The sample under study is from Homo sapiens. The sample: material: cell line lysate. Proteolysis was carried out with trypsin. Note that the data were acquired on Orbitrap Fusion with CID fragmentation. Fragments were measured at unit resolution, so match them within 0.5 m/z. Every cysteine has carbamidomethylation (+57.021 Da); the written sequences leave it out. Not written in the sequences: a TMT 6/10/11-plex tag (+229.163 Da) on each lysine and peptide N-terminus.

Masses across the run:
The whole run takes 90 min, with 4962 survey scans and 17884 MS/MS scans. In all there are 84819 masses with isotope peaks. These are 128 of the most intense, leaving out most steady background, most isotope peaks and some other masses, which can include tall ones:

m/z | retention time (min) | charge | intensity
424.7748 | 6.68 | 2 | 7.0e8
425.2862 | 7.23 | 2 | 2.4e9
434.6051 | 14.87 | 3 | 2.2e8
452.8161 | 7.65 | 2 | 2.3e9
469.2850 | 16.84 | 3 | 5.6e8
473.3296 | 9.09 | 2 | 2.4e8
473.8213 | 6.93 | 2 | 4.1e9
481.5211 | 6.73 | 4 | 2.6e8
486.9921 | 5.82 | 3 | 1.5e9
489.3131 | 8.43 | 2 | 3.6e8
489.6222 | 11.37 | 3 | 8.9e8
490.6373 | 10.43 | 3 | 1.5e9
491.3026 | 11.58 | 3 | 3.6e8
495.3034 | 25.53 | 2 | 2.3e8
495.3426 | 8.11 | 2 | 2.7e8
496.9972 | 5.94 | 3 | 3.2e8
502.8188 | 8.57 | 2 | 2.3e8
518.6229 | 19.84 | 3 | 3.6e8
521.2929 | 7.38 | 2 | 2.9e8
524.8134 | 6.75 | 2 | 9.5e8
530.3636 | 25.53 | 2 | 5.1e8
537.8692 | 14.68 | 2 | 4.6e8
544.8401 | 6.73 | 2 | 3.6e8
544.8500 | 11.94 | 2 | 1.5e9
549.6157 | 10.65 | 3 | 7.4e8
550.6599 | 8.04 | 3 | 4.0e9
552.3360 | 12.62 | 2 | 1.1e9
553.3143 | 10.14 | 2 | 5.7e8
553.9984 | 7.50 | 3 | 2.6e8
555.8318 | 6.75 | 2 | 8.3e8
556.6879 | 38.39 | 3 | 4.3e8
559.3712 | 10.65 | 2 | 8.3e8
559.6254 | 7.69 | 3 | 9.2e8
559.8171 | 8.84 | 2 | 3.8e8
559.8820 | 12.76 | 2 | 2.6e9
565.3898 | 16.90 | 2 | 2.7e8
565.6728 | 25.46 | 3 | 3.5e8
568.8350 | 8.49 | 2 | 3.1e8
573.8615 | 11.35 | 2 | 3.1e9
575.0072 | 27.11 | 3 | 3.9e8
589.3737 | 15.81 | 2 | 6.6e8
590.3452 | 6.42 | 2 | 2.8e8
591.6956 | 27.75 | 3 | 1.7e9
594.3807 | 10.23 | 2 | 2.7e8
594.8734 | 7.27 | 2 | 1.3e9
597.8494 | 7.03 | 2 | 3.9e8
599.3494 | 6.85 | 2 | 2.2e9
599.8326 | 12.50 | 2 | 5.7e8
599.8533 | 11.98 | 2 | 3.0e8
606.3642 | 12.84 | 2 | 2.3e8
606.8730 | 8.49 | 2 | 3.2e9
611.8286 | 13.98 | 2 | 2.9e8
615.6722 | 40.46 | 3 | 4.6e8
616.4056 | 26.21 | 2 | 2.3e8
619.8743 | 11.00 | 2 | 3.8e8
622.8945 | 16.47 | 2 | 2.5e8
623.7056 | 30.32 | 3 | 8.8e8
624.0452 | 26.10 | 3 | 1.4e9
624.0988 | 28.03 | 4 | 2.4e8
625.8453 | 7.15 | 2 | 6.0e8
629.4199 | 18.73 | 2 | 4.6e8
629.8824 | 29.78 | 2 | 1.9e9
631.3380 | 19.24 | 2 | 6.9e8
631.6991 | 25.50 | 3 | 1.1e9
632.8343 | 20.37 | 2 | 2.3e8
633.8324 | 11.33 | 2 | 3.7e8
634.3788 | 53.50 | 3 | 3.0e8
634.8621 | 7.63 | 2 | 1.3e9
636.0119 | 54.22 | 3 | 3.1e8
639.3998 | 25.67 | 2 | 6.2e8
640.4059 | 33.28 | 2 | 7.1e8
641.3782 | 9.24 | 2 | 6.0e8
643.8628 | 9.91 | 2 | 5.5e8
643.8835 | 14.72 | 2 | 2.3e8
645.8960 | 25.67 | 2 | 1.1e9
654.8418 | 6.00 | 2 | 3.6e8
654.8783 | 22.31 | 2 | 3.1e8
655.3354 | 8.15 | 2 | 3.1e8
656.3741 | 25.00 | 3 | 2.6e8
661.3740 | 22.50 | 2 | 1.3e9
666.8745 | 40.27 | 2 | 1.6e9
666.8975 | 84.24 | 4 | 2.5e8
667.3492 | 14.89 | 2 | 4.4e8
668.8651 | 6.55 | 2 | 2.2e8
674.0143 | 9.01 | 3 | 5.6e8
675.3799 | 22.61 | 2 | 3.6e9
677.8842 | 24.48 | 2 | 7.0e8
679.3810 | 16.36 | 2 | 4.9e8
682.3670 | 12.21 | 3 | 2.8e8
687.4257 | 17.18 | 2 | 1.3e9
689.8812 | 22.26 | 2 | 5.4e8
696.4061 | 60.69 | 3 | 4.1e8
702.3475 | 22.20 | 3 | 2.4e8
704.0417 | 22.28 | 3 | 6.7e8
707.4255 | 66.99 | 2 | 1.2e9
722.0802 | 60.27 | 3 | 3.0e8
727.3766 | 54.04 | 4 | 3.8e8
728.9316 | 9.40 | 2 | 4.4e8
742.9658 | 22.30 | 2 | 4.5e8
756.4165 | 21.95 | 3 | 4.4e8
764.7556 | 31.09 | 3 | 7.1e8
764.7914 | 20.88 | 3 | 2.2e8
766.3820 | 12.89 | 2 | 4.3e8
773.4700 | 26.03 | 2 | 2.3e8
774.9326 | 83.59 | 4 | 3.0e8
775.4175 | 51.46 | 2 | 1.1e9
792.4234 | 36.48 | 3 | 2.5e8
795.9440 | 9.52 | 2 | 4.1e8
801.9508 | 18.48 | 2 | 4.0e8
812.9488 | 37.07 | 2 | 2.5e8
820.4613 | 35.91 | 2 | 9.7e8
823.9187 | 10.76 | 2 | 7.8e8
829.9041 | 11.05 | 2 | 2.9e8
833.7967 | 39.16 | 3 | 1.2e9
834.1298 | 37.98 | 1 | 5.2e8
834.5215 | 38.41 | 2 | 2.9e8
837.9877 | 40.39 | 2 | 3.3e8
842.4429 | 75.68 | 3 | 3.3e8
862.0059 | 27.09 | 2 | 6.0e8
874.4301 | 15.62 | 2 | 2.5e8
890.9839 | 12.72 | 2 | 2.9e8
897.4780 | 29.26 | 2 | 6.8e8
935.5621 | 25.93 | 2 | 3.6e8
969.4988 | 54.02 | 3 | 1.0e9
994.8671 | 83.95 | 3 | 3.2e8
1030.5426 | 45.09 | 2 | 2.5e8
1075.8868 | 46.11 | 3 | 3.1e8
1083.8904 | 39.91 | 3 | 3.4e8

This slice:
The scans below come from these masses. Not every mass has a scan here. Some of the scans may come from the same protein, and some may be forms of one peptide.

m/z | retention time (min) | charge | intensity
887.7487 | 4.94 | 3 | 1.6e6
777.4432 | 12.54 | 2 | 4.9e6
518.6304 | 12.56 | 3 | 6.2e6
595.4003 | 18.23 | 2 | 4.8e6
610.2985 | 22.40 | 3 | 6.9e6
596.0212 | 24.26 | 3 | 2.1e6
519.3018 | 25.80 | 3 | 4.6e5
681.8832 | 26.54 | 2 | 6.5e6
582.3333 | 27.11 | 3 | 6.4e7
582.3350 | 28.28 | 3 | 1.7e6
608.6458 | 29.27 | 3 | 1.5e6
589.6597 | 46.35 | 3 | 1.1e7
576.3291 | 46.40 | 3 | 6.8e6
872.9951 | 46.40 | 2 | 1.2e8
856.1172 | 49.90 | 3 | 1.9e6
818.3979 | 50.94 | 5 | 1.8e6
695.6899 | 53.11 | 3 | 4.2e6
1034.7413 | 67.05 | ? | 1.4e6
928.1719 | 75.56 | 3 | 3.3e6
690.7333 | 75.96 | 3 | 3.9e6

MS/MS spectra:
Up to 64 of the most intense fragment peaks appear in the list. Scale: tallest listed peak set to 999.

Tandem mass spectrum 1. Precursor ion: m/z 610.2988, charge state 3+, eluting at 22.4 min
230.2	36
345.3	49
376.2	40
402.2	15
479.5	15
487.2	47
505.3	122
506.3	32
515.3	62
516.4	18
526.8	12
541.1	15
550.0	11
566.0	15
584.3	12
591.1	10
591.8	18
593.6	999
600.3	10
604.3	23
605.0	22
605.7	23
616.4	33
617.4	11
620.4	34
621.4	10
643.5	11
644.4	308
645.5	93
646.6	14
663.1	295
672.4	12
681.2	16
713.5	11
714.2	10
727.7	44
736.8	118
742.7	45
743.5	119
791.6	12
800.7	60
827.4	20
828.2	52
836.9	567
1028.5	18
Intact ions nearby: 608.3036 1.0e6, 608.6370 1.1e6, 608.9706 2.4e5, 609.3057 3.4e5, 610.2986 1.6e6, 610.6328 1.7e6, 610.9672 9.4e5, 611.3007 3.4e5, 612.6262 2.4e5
Assignment: DGIEPMWEDEK + a sodium ion in place of a proton (+21.982 Da) (site open)
Reliability: 90%
Protein: Eukaryotic translation initiation factor 4E (EIF4E, P06730)
Annotated peaks: 376.2 = y1; 505.3 = y2; 620.4 = y3; 593.6 = y7^2+; 345.3 = b1; 515.3 = b3; 644.4 = b4; 663.1 = b9^2+; 616.4 = a4; 604.3 = prec-H2O^3+; 506.3 = y2 isotope; 516.4 = b3 isotope; 621.4 = y3 isotope; 645.5 = b4 isotope

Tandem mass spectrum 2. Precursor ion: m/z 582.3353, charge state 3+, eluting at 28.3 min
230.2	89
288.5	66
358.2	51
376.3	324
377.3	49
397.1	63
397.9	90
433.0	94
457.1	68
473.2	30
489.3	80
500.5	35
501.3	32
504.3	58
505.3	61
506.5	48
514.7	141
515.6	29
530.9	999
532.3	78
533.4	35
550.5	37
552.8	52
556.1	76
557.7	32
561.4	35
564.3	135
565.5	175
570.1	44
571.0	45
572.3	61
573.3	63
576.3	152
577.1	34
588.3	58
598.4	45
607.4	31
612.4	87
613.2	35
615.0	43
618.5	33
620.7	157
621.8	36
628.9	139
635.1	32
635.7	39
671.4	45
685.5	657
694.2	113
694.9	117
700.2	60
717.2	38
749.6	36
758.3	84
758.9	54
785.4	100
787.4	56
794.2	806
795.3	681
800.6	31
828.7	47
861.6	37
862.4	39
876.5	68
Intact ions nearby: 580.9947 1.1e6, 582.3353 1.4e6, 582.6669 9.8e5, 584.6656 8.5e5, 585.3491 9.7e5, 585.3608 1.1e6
Assignment: QVVESAYEVIK plus a sodium ion in place of a proton (+21.982 Da), site not determined
Reliability: 80%
Other contenders: QVIDAERQAEK [5%]
The fragments do not clearly separate these candidates.
Protein: L-lactate dehydrogenase A chain (LDHA, P00338), if the peptide is right
Annotated peaks under the best match: 376.3 = y1; 489.3 = y2; 588.3 = y3; 717.2 = y4; 694.2 = y10^2+; 457.1 = b2; 556.1 = b3; 794.2 = b5; 397.9 = b5^2+; 433.0 = b6^2+; 514.7 = b7^2+; 628.9 = b9^2+; 685.5 = b10^2+; 576.3 = prec-H2O^3+; 377.3 = y1 isotope

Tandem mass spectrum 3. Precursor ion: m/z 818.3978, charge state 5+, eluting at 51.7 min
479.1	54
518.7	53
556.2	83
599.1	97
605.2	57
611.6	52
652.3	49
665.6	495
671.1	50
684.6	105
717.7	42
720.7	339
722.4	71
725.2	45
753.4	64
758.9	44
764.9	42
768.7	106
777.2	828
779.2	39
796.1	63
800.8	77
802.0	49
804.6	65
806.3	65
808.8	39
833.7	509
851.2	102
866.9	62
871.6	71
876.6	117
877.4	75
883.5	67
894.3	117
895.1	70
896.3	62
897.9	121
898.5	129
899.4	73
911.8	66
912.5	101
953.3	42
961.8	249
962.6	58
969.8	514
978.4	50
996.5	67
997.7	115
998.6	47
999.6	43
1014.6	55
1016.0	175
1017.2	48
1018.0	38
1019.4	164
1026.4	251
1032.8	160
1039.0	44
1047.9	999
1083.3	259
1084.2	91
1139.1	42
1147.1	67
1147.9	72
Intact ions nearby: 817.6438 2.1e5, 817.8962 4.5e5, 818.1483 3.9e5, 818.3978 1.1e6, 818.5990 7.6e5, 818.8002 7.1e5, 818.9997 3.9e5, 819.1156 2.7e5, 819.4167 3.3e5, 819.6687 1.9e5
Assignment: RLKTDNAGDQHGGGGGGGGGAGAAGGGGGGENYDDPHK, carrying a sodium ion in place of a proton (+21.982 Da) at an undetermined site
Reliability: 30%
Protein: Heterogeneous nuclear ribonucleoprotein L (HNRNPL, P14866), if the peptide is right
Annotated peaks: 720.7 = y11^2+; 777.2 = y13^2+; 969.8 = y19^2+; 665.6 = y20^3+; 1026.4 = y21^2+; 1083.3 = y23^2+; 876.6 = b12^2+; 1019.4 = b17^2+; 1047.9 = b18^2+

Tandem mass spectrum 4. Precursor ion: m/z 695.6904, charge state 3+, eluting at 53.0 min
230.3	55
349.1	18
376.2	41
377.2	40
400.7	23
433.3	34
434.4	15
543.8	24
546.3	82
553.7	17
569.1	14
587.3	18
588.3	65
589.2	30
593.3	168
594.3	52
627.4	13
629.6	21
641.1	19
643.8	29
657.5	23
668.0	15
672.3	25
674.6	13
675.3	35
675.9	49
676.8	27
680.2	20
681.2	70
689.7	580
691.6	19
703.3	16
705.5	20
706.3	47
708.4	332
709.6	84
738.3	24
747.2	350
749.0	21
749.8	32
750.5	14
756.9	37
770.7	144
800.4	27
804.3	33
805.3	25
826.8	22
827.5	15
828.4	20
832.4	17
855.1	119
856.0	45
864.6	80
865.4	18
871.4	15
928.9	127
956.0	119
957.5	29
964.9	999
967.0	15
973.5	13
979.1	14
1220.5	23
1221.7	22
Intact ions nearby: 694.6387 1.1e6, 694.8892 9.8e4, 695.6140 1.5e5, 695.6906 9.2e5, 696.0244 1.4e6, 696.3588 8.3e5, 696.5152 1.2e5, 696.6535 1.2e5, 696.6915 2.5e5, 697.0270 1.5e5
Assignment: FTDDYQLFEELGK + a sodium ion in place of a proton (+21.982 Da) (site open)
Reliability: 90%
Protein: Calcium/calmodulin-dependent protein kinase type II subunit gamma (CAMK2G, Q13555)
Annotated peaks: 376.2 = y1; 433.3 = y2; 546.3 = y3; 973.5 = y6; 543.8 = y7^2+; 747.2 = y10^2+; 804.3 = y11^2+; 855.1 = y12^2+; 377.2 = b1; 593.3 = b3; 708.4 = b4; 770.7 = b10^2+; 826.8 = b11^2+; 594.3 = b3 isotope

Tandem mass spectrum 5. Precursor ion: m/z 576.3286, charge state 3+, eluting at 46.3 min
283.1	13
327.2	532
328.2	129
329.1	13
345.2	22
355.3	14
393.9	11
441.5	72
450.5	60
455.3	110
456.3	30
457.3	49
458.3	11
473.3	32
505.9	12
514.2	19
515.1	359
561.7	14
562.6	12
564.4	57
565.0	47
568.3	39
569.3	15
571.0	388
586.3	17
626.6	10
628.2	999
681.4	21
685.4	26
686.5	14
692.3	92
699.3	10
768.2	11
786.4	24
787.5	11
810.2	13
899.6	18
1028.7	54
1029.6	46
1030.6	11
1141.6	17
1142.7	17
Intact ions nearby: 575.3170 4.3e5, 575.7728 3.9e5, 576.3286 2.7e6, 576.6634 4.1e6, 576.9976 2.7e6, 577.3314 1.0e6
Assignment: NIPMTLELLQST(-h2o)R
Reliability: 50%
Other contenders: NIPMTLELLQS(-h2o)TR [35%]
The peaks do not settle the modification site.
Protein: Transcription elongation factor A protein 1 (TCEA1, P23193)
Annotated peaks under the best match: 345.2 = y3; 473.3 = y4; 457.3 = b2; 685.4 = b4; 786.4 = b5; 899.6 = b6; 450.5 = b6^2+; 1028.7 = b7; 515.1 = b7^2+; 1141.6 = b8; 628.2 = b9^2+; 327.2 = y3-H2O; 455.3 = y4-H2O; 568.3 = y5-H2O; 681.4 = y6-H2O; 692.3 = b10^2+ or y12^2+; 456.3 = y4-H2O isotope; 458.3 = b2 isotope; 569.3 = y5-H2O isotope; 686.5 = b4 isotope; 787.5 = b5 isotope

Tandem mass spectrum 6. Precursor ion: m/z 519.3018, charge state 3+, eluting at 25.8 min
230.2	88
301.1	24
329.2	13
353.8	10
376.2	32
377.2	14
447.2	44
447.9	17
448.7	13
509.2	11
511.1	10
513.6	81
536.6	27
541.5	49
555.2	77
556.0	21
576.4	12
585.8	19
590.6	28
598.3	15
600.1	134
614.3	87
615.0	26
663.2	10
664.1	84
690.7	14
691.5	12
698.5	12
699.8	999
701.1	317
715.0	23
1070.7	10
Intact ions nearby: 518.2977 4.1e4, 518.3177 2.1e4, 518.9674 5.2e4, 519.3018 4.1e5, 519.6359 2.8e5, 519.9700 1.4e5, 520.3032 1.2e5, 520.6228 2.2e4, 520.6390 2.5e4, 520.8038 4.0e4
Assignment: not identified

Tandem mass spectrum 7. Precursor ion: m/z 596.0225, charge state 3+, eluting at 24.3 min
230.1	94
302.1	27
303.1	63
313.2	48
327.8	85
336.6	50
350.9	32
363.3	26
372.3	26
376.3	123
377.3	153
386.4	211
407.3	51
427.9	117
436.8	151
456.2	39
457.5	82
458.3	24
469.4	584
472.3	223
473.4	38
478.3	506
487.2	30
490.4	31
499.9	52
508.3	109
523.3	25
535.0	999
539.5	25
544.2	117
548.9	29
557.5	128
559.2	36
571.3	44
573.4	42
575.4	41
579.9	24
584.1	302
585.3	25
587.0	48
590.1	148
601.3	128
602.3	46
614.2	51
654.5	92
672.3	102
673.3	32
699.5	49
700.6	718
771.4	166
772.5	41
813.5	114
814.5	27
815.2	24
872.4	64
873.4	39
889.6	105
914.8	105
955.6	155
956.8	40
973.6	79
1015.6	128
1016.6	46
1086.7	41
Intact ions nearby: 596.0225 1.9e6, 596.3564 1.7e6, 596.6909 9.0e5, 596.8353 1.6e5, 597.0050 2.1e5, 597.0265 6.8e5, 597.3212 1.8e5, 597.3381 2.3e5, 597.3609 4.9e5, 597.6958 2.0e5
Assignment: AGVNTVTTLVE(-h2o)NK
Reliability: 85%
Protein: Large ribosomal subunit protein eL8 (RPL7A, P62424)
Annotated peaks: 376.3 = y1; 490.4 = y2; 601.3 = y3; 700.6 = y4; 813.5 = y5; 407.3 = y5^2+; 1015.6 = y7; 508.3 = y7^2+; 571.3 = b4; 672.3 = b5; 771.4 = b6; 386.4 = b6^2+; 872.4 = b7; 436.8 = b7^2+; 973.6 = b8; 487.2 = b8^2+; 1086.7 = b9; 544.2 = b9^2+; 472.3 = y2-H2O; 377.3 = b6-H2O^2+; 427.9 = b7-H2O^2+; 478.3 = b8-H2O^2+; 535.0 = b9-H2O^2+; 590.1 = prec-H2O^3+; 473.4 = y2-H2O isotope; 602.3 = y3 isotope; 673.3 = b5 isotope; 772.5 = b6 isotope; 814.5 = y5 isotope; 873.4 = b7 isotope; 1016.6 = y7 isotope

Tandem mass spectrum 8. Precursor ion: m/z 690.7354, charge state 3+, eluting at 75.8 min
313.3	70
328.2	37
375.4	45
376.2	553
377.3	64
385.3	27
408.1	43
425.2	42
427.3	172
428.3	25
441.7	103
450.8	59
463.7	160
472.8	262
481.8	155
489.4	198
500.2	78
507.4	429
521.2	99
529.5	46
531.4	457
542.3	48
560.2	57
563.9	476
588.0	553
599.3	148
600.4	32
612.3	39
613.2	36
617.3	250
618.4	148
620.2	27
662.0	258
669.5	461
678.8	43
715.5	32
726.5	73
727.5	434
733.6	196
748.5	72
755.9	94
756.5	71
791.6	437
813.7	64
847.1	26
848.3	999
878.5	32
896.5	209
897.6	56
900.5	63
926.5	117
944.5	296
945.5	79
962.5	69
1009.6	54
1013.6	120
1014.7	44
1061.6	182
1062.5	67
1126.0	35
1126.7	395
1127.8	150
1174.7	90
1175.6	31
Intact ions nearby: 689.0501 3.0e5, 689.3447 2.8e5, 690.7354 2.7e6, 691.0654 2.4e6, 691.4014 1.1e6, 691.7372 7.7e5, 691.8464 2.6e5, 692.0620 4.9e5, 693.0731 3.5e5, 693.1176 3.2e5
Assignment: EDVLTLLLPVMGDS(-h2o)K
Reliability: 65%
Other contenders: EDVLTLLLPVMGD(-h2o)SK [25%]
The peaks do not settle the modification site.
Protein: 26S proteasome non-ATPase regulatory subunit 2 (PSMD2, Q13200)
Annotated peaks under the best match: 376.2 = y1; 560.2 = y3; 617.3 = y4; 748.5 = y5; 944.5 = y7; 472.8 = y7^2+; 529.5 = y8^2+; 900.5 = b6; 1013.6 = b7; 507.4 = b7^2+; 1126.7 = b8; 563.9 = b8^2+; 662.0 = b10^2+; 727.5 = b11^2+; 755.9 = b12^2+; 813.7 = b13^2+; 848.3 = b14^2+; 427.3 = y2-H2O; 542.3 = y3-H2O; 599.3 = y4-H2O; 926.5 = y7-H2O; 463.7 = y7-H2O^2+; 377.3 = y1 isotope; 945.5 = y7 isotope; 1014.7 = b7 isotope; 1127.8 = b8 isotope

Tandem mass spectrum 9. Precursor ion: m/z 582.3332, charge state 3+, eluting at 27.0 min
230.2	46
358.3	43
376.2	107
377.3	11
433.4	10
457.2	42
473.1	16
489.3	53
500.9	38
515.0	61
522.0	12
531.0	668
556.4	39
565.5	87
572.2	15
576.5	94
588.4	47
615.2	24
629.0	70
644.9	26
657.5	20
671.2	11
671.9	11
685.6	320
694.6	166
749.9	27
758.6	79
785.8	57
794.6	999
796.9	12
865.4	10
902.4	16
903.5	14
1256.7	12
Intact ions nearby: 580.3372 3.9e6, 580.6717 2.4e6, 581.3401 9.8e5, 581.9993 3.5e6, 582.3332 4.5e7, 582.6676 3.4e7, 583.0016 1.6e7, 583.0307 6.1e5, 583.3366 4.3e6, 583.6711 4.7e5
Assignment: QVVESAYEVIK with a sodium ion in place of a proton (+21.982 Da) (unlocalised)
Reliability: 90%
Protein: L-lactate dehydrogenase A chain (LDHA, P00338)
Annotated peaks: 376.2 = y1; 489.3 = y2; 588.4 = y3; 902.4 = y5; 531.0 = y7^2+; 644.9 = y9^2+; 694.6 = y10^2+; 457.2 = b2; 556.4 = b3; 1256.7 = b9; 629.0 = b9^2+; 657.5 = a4; 685.6 = b10^2+ or b4; 576.5 = prec-H2O^3+; 377.3 = y1 isotope

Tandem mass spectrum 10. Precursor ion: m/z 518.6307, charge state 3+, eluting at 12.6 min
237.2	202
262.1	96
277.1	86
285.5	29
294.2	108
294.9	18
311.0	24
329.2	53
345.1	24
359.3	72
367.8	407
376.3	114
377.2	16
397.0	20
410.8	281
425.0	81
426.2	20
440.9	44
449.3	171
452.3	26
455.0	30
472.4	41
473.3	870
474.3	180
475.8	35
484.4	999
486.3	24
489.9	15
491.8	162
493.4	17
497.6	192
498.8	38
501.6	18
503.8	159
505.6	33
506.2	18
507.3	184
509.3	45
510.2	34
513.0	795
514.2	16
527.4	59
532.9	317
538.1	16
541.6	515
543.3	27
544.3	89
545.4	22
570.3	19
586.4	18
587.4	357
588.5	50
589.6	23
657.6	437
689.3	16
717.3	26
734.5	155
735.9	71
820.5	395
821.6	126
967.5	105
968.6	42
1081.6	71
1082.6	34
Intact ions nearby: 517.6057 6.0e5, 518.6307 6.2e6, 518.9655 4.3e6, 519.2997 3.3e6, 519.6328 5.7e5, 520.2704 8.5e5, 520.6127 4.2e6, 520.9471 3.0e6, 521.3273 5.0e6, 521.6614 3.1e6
Assignment: VSQLYM(ox)NPK
Reliability: 99%
Protein: Glycogen phosphorylase, liver form (PYGL, P06737)
Annotated peaks: 376.3 = y1; 473.3 = y2; 237.2 = y2^2+; 587.4 = y3; 294.2 = y3^2+; 734.5 = y4; 367.8 = y4^2+; 449.3 = y5^2+; 544.3 = b3; 657.6 = b4; 820.5 = b5; 410.8 = b5^2+; 967.5 = b6; 484.4 = b6^2+; 1081.6 = b7; 541.6 = b7^2+; 717.3 = y4-NH3; 527.4 = b3-NH3; 513.0 = prec-H2O^3+; 377.2 = y1 isotope; 474.3 = y2 isotope; 545.4 = b3 isotope; 588.5 = y3 isotope; 821.6 = b5 isotope; 968.6 = b6 isotope; 1082.6 = b7 isotope

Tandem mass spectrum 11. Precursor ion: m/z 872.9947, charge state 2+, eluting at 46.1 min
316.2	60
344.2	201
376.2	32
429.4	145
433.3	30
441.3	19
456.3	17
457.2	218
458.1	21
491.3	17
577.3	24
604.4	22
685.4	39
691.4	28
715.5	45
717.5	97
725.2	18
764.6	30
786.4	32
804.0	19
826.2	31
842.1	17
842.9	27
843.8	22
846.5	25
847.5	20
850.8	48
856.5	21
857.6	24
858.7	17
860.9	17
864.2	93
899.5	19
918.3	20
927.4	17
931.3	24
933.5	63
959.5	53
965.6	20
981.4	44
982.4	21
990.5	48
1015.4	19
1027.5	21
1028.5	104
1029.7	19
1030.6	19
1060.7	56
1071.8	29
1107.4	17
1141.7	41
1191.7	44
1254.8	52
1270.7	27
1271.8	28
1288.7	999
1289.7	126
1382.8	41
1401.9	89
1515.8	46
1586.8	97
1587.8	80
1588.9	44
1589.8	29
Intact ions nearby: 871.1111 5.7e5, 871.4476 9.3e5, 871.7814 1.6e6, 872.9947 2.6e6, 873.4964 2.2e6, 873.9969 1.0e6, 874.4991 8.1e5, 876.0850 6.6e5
Assignment: NIPMTLELLQSTR
Reliability: 99%
Protein: Transcription elongation factor A protein 1 (TCEA1, P23193)
Annotated peaks: 491.3 = y4; 604.4 = y5; 717.5 = y6; 846.5 = y7; 959.5 = y8; 1060.7 = y9; 1191.7 = y10; 1288.7 = y11; 1401.9 = y12; 344.2 = b1; 457.2 = b2; 685.4 = b4; 786.4 = b5; 899.5 = b6; 1028.5 = b7; 1141.7 = b8; 1254.8 = b9; 1382.8 = b10; 1270.7 = y11-H2O; 316.2 = a1; 429.4 = a2; 864.2 = prec-H2O^2+; 458.1 = b2 isotope; 1029.7 = b7 isotope; 1289.7 = y11 isotope

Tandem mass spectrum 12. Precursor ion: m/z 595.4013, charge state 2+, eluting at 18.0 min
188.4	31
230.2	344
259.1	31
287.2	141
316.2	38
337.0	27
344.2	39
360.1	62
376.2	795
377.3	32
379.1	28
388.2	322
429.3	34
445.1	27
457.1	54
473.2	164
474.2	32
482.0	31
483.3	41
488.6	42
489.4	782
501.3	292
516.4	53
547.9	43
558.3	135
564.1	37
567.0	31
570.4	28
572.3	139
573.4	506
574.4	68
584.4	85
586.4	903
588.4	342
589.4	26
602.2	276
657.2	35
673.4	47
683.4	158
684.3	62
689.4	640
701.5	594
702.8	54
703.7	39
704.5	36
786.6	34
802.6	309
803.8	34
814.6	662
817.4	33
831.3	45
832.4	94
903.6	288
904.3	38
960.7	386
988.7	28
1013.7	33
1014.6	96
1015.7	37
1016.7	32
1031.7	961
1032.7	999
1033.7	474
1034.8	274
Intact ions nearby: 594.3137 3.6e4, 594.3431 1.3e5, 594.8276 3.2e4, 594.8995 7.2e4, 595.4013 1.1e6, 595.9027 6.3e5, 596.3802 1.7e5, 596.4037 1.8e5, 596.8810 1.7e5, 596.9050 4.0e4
Assignment: GTLTVLK
Reliability: 95%
Protein: LIM domain and actin-binding protein 1 (LIMA1, Q9UHB6)
Annotated peaks: 376.2 = y1; 489.4 = y2; 588.4 = y3; 689.4 = y4; 802.6 = y5; 903.6 = y6; 287.2 = b1; 388.2 = b2; 501.3 = b3; 602.2 = b4; 701.5 = b5; 814.6 = b6; 570.4 = y3-H2O; 483.3 = b3-H2O; 584.4 = b4-H2O; 683.4 = b5-H2O; 259.1 = a1; 473.2 = a3; 673.4 = a5; 586.4 = prec-H2O^2+; 377.3 = y1 isotope; 589.4 = y3 isotope; 684.3 = b5-H2O isotope

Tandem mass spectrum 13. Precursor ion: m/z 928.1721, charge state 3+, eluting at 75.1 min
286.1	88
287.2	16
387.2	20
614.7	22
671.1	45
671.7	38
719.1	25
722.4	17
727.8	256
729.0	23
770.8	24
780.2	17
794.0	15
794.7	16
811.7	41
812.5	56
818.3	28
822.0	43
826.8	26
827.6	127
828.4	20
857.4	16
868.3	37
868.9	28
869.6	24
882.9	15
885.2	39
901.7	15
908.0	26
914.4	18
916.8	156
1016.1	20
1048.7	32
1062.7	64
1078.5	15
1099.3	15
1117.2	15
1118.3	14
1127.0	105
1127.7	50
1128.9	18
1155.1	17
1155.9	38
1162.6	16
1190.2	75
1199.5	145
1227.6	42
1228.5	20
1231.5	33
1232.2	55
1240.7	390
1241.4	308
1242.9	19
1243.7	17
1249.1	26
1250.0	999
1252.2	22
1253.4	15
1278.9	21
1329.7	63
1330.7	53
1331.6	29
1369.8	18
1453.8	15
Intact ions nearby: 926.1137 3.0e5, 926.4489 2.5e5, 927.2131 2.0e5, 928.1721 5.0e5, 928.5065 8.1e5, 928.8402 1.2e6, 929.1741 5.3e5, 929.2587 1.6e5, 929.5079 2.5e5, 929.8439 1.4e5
Assignment: EHILPSLAHLLPALDCLEGSTPGL
Reliability: 99%
Protein: Haloacid dehalogenase-like hydrolase domain-containing protein 3 (HDHD3, Q9BSH5)
Annotated peaks: 286.1 = y3; 387.2 = y4; 1329.7 = y13; 1227.6 = b9; 727.8 = b11^2+; 811.7 = b13^2+; 868.3 = b14^2+; 1127.0 = b18^2+; 1249.1 = b21^2+; 916.8 = b15-H2O^2+; 1199.5 = a9; 1228.5 = b9 isotope; 1330.7 = y13 isotope

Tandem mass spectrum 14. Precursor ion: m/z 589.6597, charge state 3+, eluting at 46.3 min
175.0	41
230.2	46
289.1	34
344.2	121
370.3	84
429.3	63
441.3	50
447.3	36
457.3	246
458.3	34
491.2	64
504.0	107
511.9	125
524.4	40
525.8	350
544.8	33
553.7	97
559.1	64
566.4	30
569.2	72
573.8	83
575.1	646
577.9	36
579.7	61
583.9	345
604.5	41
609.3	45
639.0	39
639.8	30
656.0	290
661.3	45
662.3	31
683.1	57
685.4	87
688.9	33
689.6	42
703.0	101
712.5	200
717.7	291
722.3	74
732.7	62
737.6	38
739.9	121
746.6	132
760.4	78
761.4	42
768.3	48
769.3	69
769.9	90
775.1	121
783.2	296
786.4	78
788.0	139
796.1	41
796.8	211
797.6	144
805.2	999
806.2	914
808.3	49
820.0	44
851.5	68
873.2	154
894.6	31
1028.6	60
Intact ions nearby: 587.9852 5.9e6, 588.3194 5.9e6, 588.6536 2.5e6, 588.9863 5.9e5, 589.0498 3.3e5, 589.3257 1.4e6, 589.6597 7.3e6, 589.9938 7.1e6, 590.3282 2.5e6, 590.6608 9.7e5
Assignment: no peptide assigned

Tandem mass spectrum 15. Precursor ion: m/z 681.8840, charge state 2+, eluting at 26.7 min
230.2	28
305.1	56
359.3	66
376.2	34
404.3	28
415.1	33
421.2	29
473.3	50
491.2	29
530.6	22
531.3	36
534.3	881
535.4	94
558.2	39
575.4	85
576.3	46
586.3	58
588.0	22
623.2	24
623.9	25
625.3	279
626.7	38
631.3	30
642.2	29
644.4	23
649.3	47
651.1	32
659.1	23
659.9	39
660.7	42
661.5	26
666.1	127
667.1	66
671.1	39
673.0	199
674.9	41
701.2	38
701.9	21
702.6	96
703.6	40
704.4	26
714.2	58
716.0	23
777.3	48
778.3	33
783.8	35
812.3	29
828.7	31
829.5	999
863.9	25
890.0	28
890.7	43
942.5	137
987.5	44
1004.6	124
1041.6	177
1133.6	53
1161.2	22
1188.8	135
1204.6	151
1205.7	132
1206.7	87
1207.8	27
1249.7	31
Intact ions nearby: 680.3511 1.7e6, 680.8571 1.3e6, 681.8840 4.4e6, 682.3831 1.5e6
Assignment: ENIQDLVFR
Reliability: 99%
Protein: Mediator of RNA polymerase II transcription subunit 14 (MED14, O60244)
Annotated peaks: 421.2 = y3; 534.3 = y4; 649.3 = y5; 1004.6 = y8; 359.3 = b1; 473.3 = b2; 586.3 = b3; 829.5 = b5; 942.5 = b6; 1041.6 = b7; 1188.8 = b8; 305.1 = y2-NH3; 404.3 = y3-NH3; 631.3 = y5-H2O; 987.5 = y8-NH3; 673.0 = prec-H2O^2+; 535.4 = y4 isotope

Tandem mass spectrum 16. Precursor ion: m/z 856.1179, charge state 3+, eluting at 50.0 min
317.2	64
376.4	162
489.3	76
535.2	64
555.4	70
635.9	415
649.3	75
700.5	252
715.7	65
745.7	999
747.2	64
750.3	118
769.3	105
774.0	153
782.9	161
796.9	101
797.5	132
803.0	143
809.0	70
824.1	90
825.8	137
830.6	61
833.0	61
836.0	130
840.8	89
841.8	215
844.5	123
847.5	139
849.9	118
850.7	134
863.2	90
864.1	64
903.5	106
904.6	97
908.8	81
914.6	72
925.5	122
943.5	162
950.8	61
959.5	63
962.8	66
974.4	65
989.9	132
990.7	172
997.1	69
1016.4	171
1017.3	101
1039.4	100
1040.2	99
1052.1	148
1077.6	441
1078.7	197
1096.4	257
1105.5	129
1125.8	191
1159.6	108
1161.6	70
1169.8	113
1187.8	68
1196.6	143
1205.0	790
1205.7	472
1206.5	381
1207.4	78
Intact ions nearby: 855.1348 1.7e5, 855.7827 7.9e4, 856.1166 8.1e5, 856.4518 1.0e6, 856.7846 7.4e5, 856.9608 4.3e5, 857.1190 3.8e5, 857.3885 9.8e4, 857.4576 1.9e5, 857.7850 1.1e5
Assignment: no peptide assigned

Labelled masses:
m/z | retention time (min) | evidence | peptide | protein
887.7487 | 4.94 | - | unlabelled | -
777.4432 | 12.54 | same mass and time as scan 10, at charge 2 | VSQLYM(ox)NPK | PYGL
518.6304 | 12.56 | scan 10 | VSQLYM(ox)NPK | PYGL
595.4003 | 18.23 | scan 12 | GTLTVLK | LIMA1
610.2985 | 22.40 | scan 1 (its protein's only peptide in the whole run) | DGIEPMWEDEK plus a sodium ion in place of a proton (+21.982 Da), site not determined | EIF4E (rests on one peptide)
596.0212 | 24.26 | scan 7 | AGVNTVTTLVE(-h2o)NK | RPL7A
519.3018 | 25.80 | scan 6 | unlabelled | -
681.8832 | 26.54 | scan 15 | ENIQDLVFR | MED14
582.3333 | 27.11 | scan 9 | QVVESAYEVIK plus a sodium ion in place of a proton (+21.982 Da), site not determined | LDHA
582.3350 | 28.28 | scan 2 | QVVESAYEVIK and a sodium ion in place of a proton (+21.982 Da), position not fixed by the fragments (uncertain) | LDHA, if the peptide is right
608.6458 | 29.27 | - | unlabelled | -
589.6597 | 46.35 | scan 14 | unlabelled | -
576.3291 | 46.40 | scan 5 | NIPMTLELLQST(-h2o)R (site uncertain) | TCEA1
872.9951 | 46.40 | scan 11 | NIPMTLELLQSTR | TCEA1
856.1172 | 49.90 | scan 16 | unlabelled | -
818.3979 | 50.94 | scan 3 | RLKTDNAGDQHGGGGGGGGGAGAAGGGGGGENYDDPHK, carrying a sodium ion in place of a proton (+21.982 Da) at an undetermined site (only a guess) | HNRNPL, if the peptide is right
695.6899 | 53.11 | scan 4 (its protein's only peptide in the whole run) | FTDDYQLFEELGK + a sodium ion in place of a proton (+21.982 Da) (site open) | CAMK2G (rests on one peptide)
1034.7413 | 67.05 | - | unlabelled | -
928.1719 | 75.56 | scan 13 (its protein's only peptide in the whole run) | EHILPSLAHLLPALDCLEGSTPGL | HDHD3 (rests on one peptide)
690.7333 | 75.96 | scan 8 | EDVLTLLLPVMGDS(-h2o)K (site uncertain) | PSMD2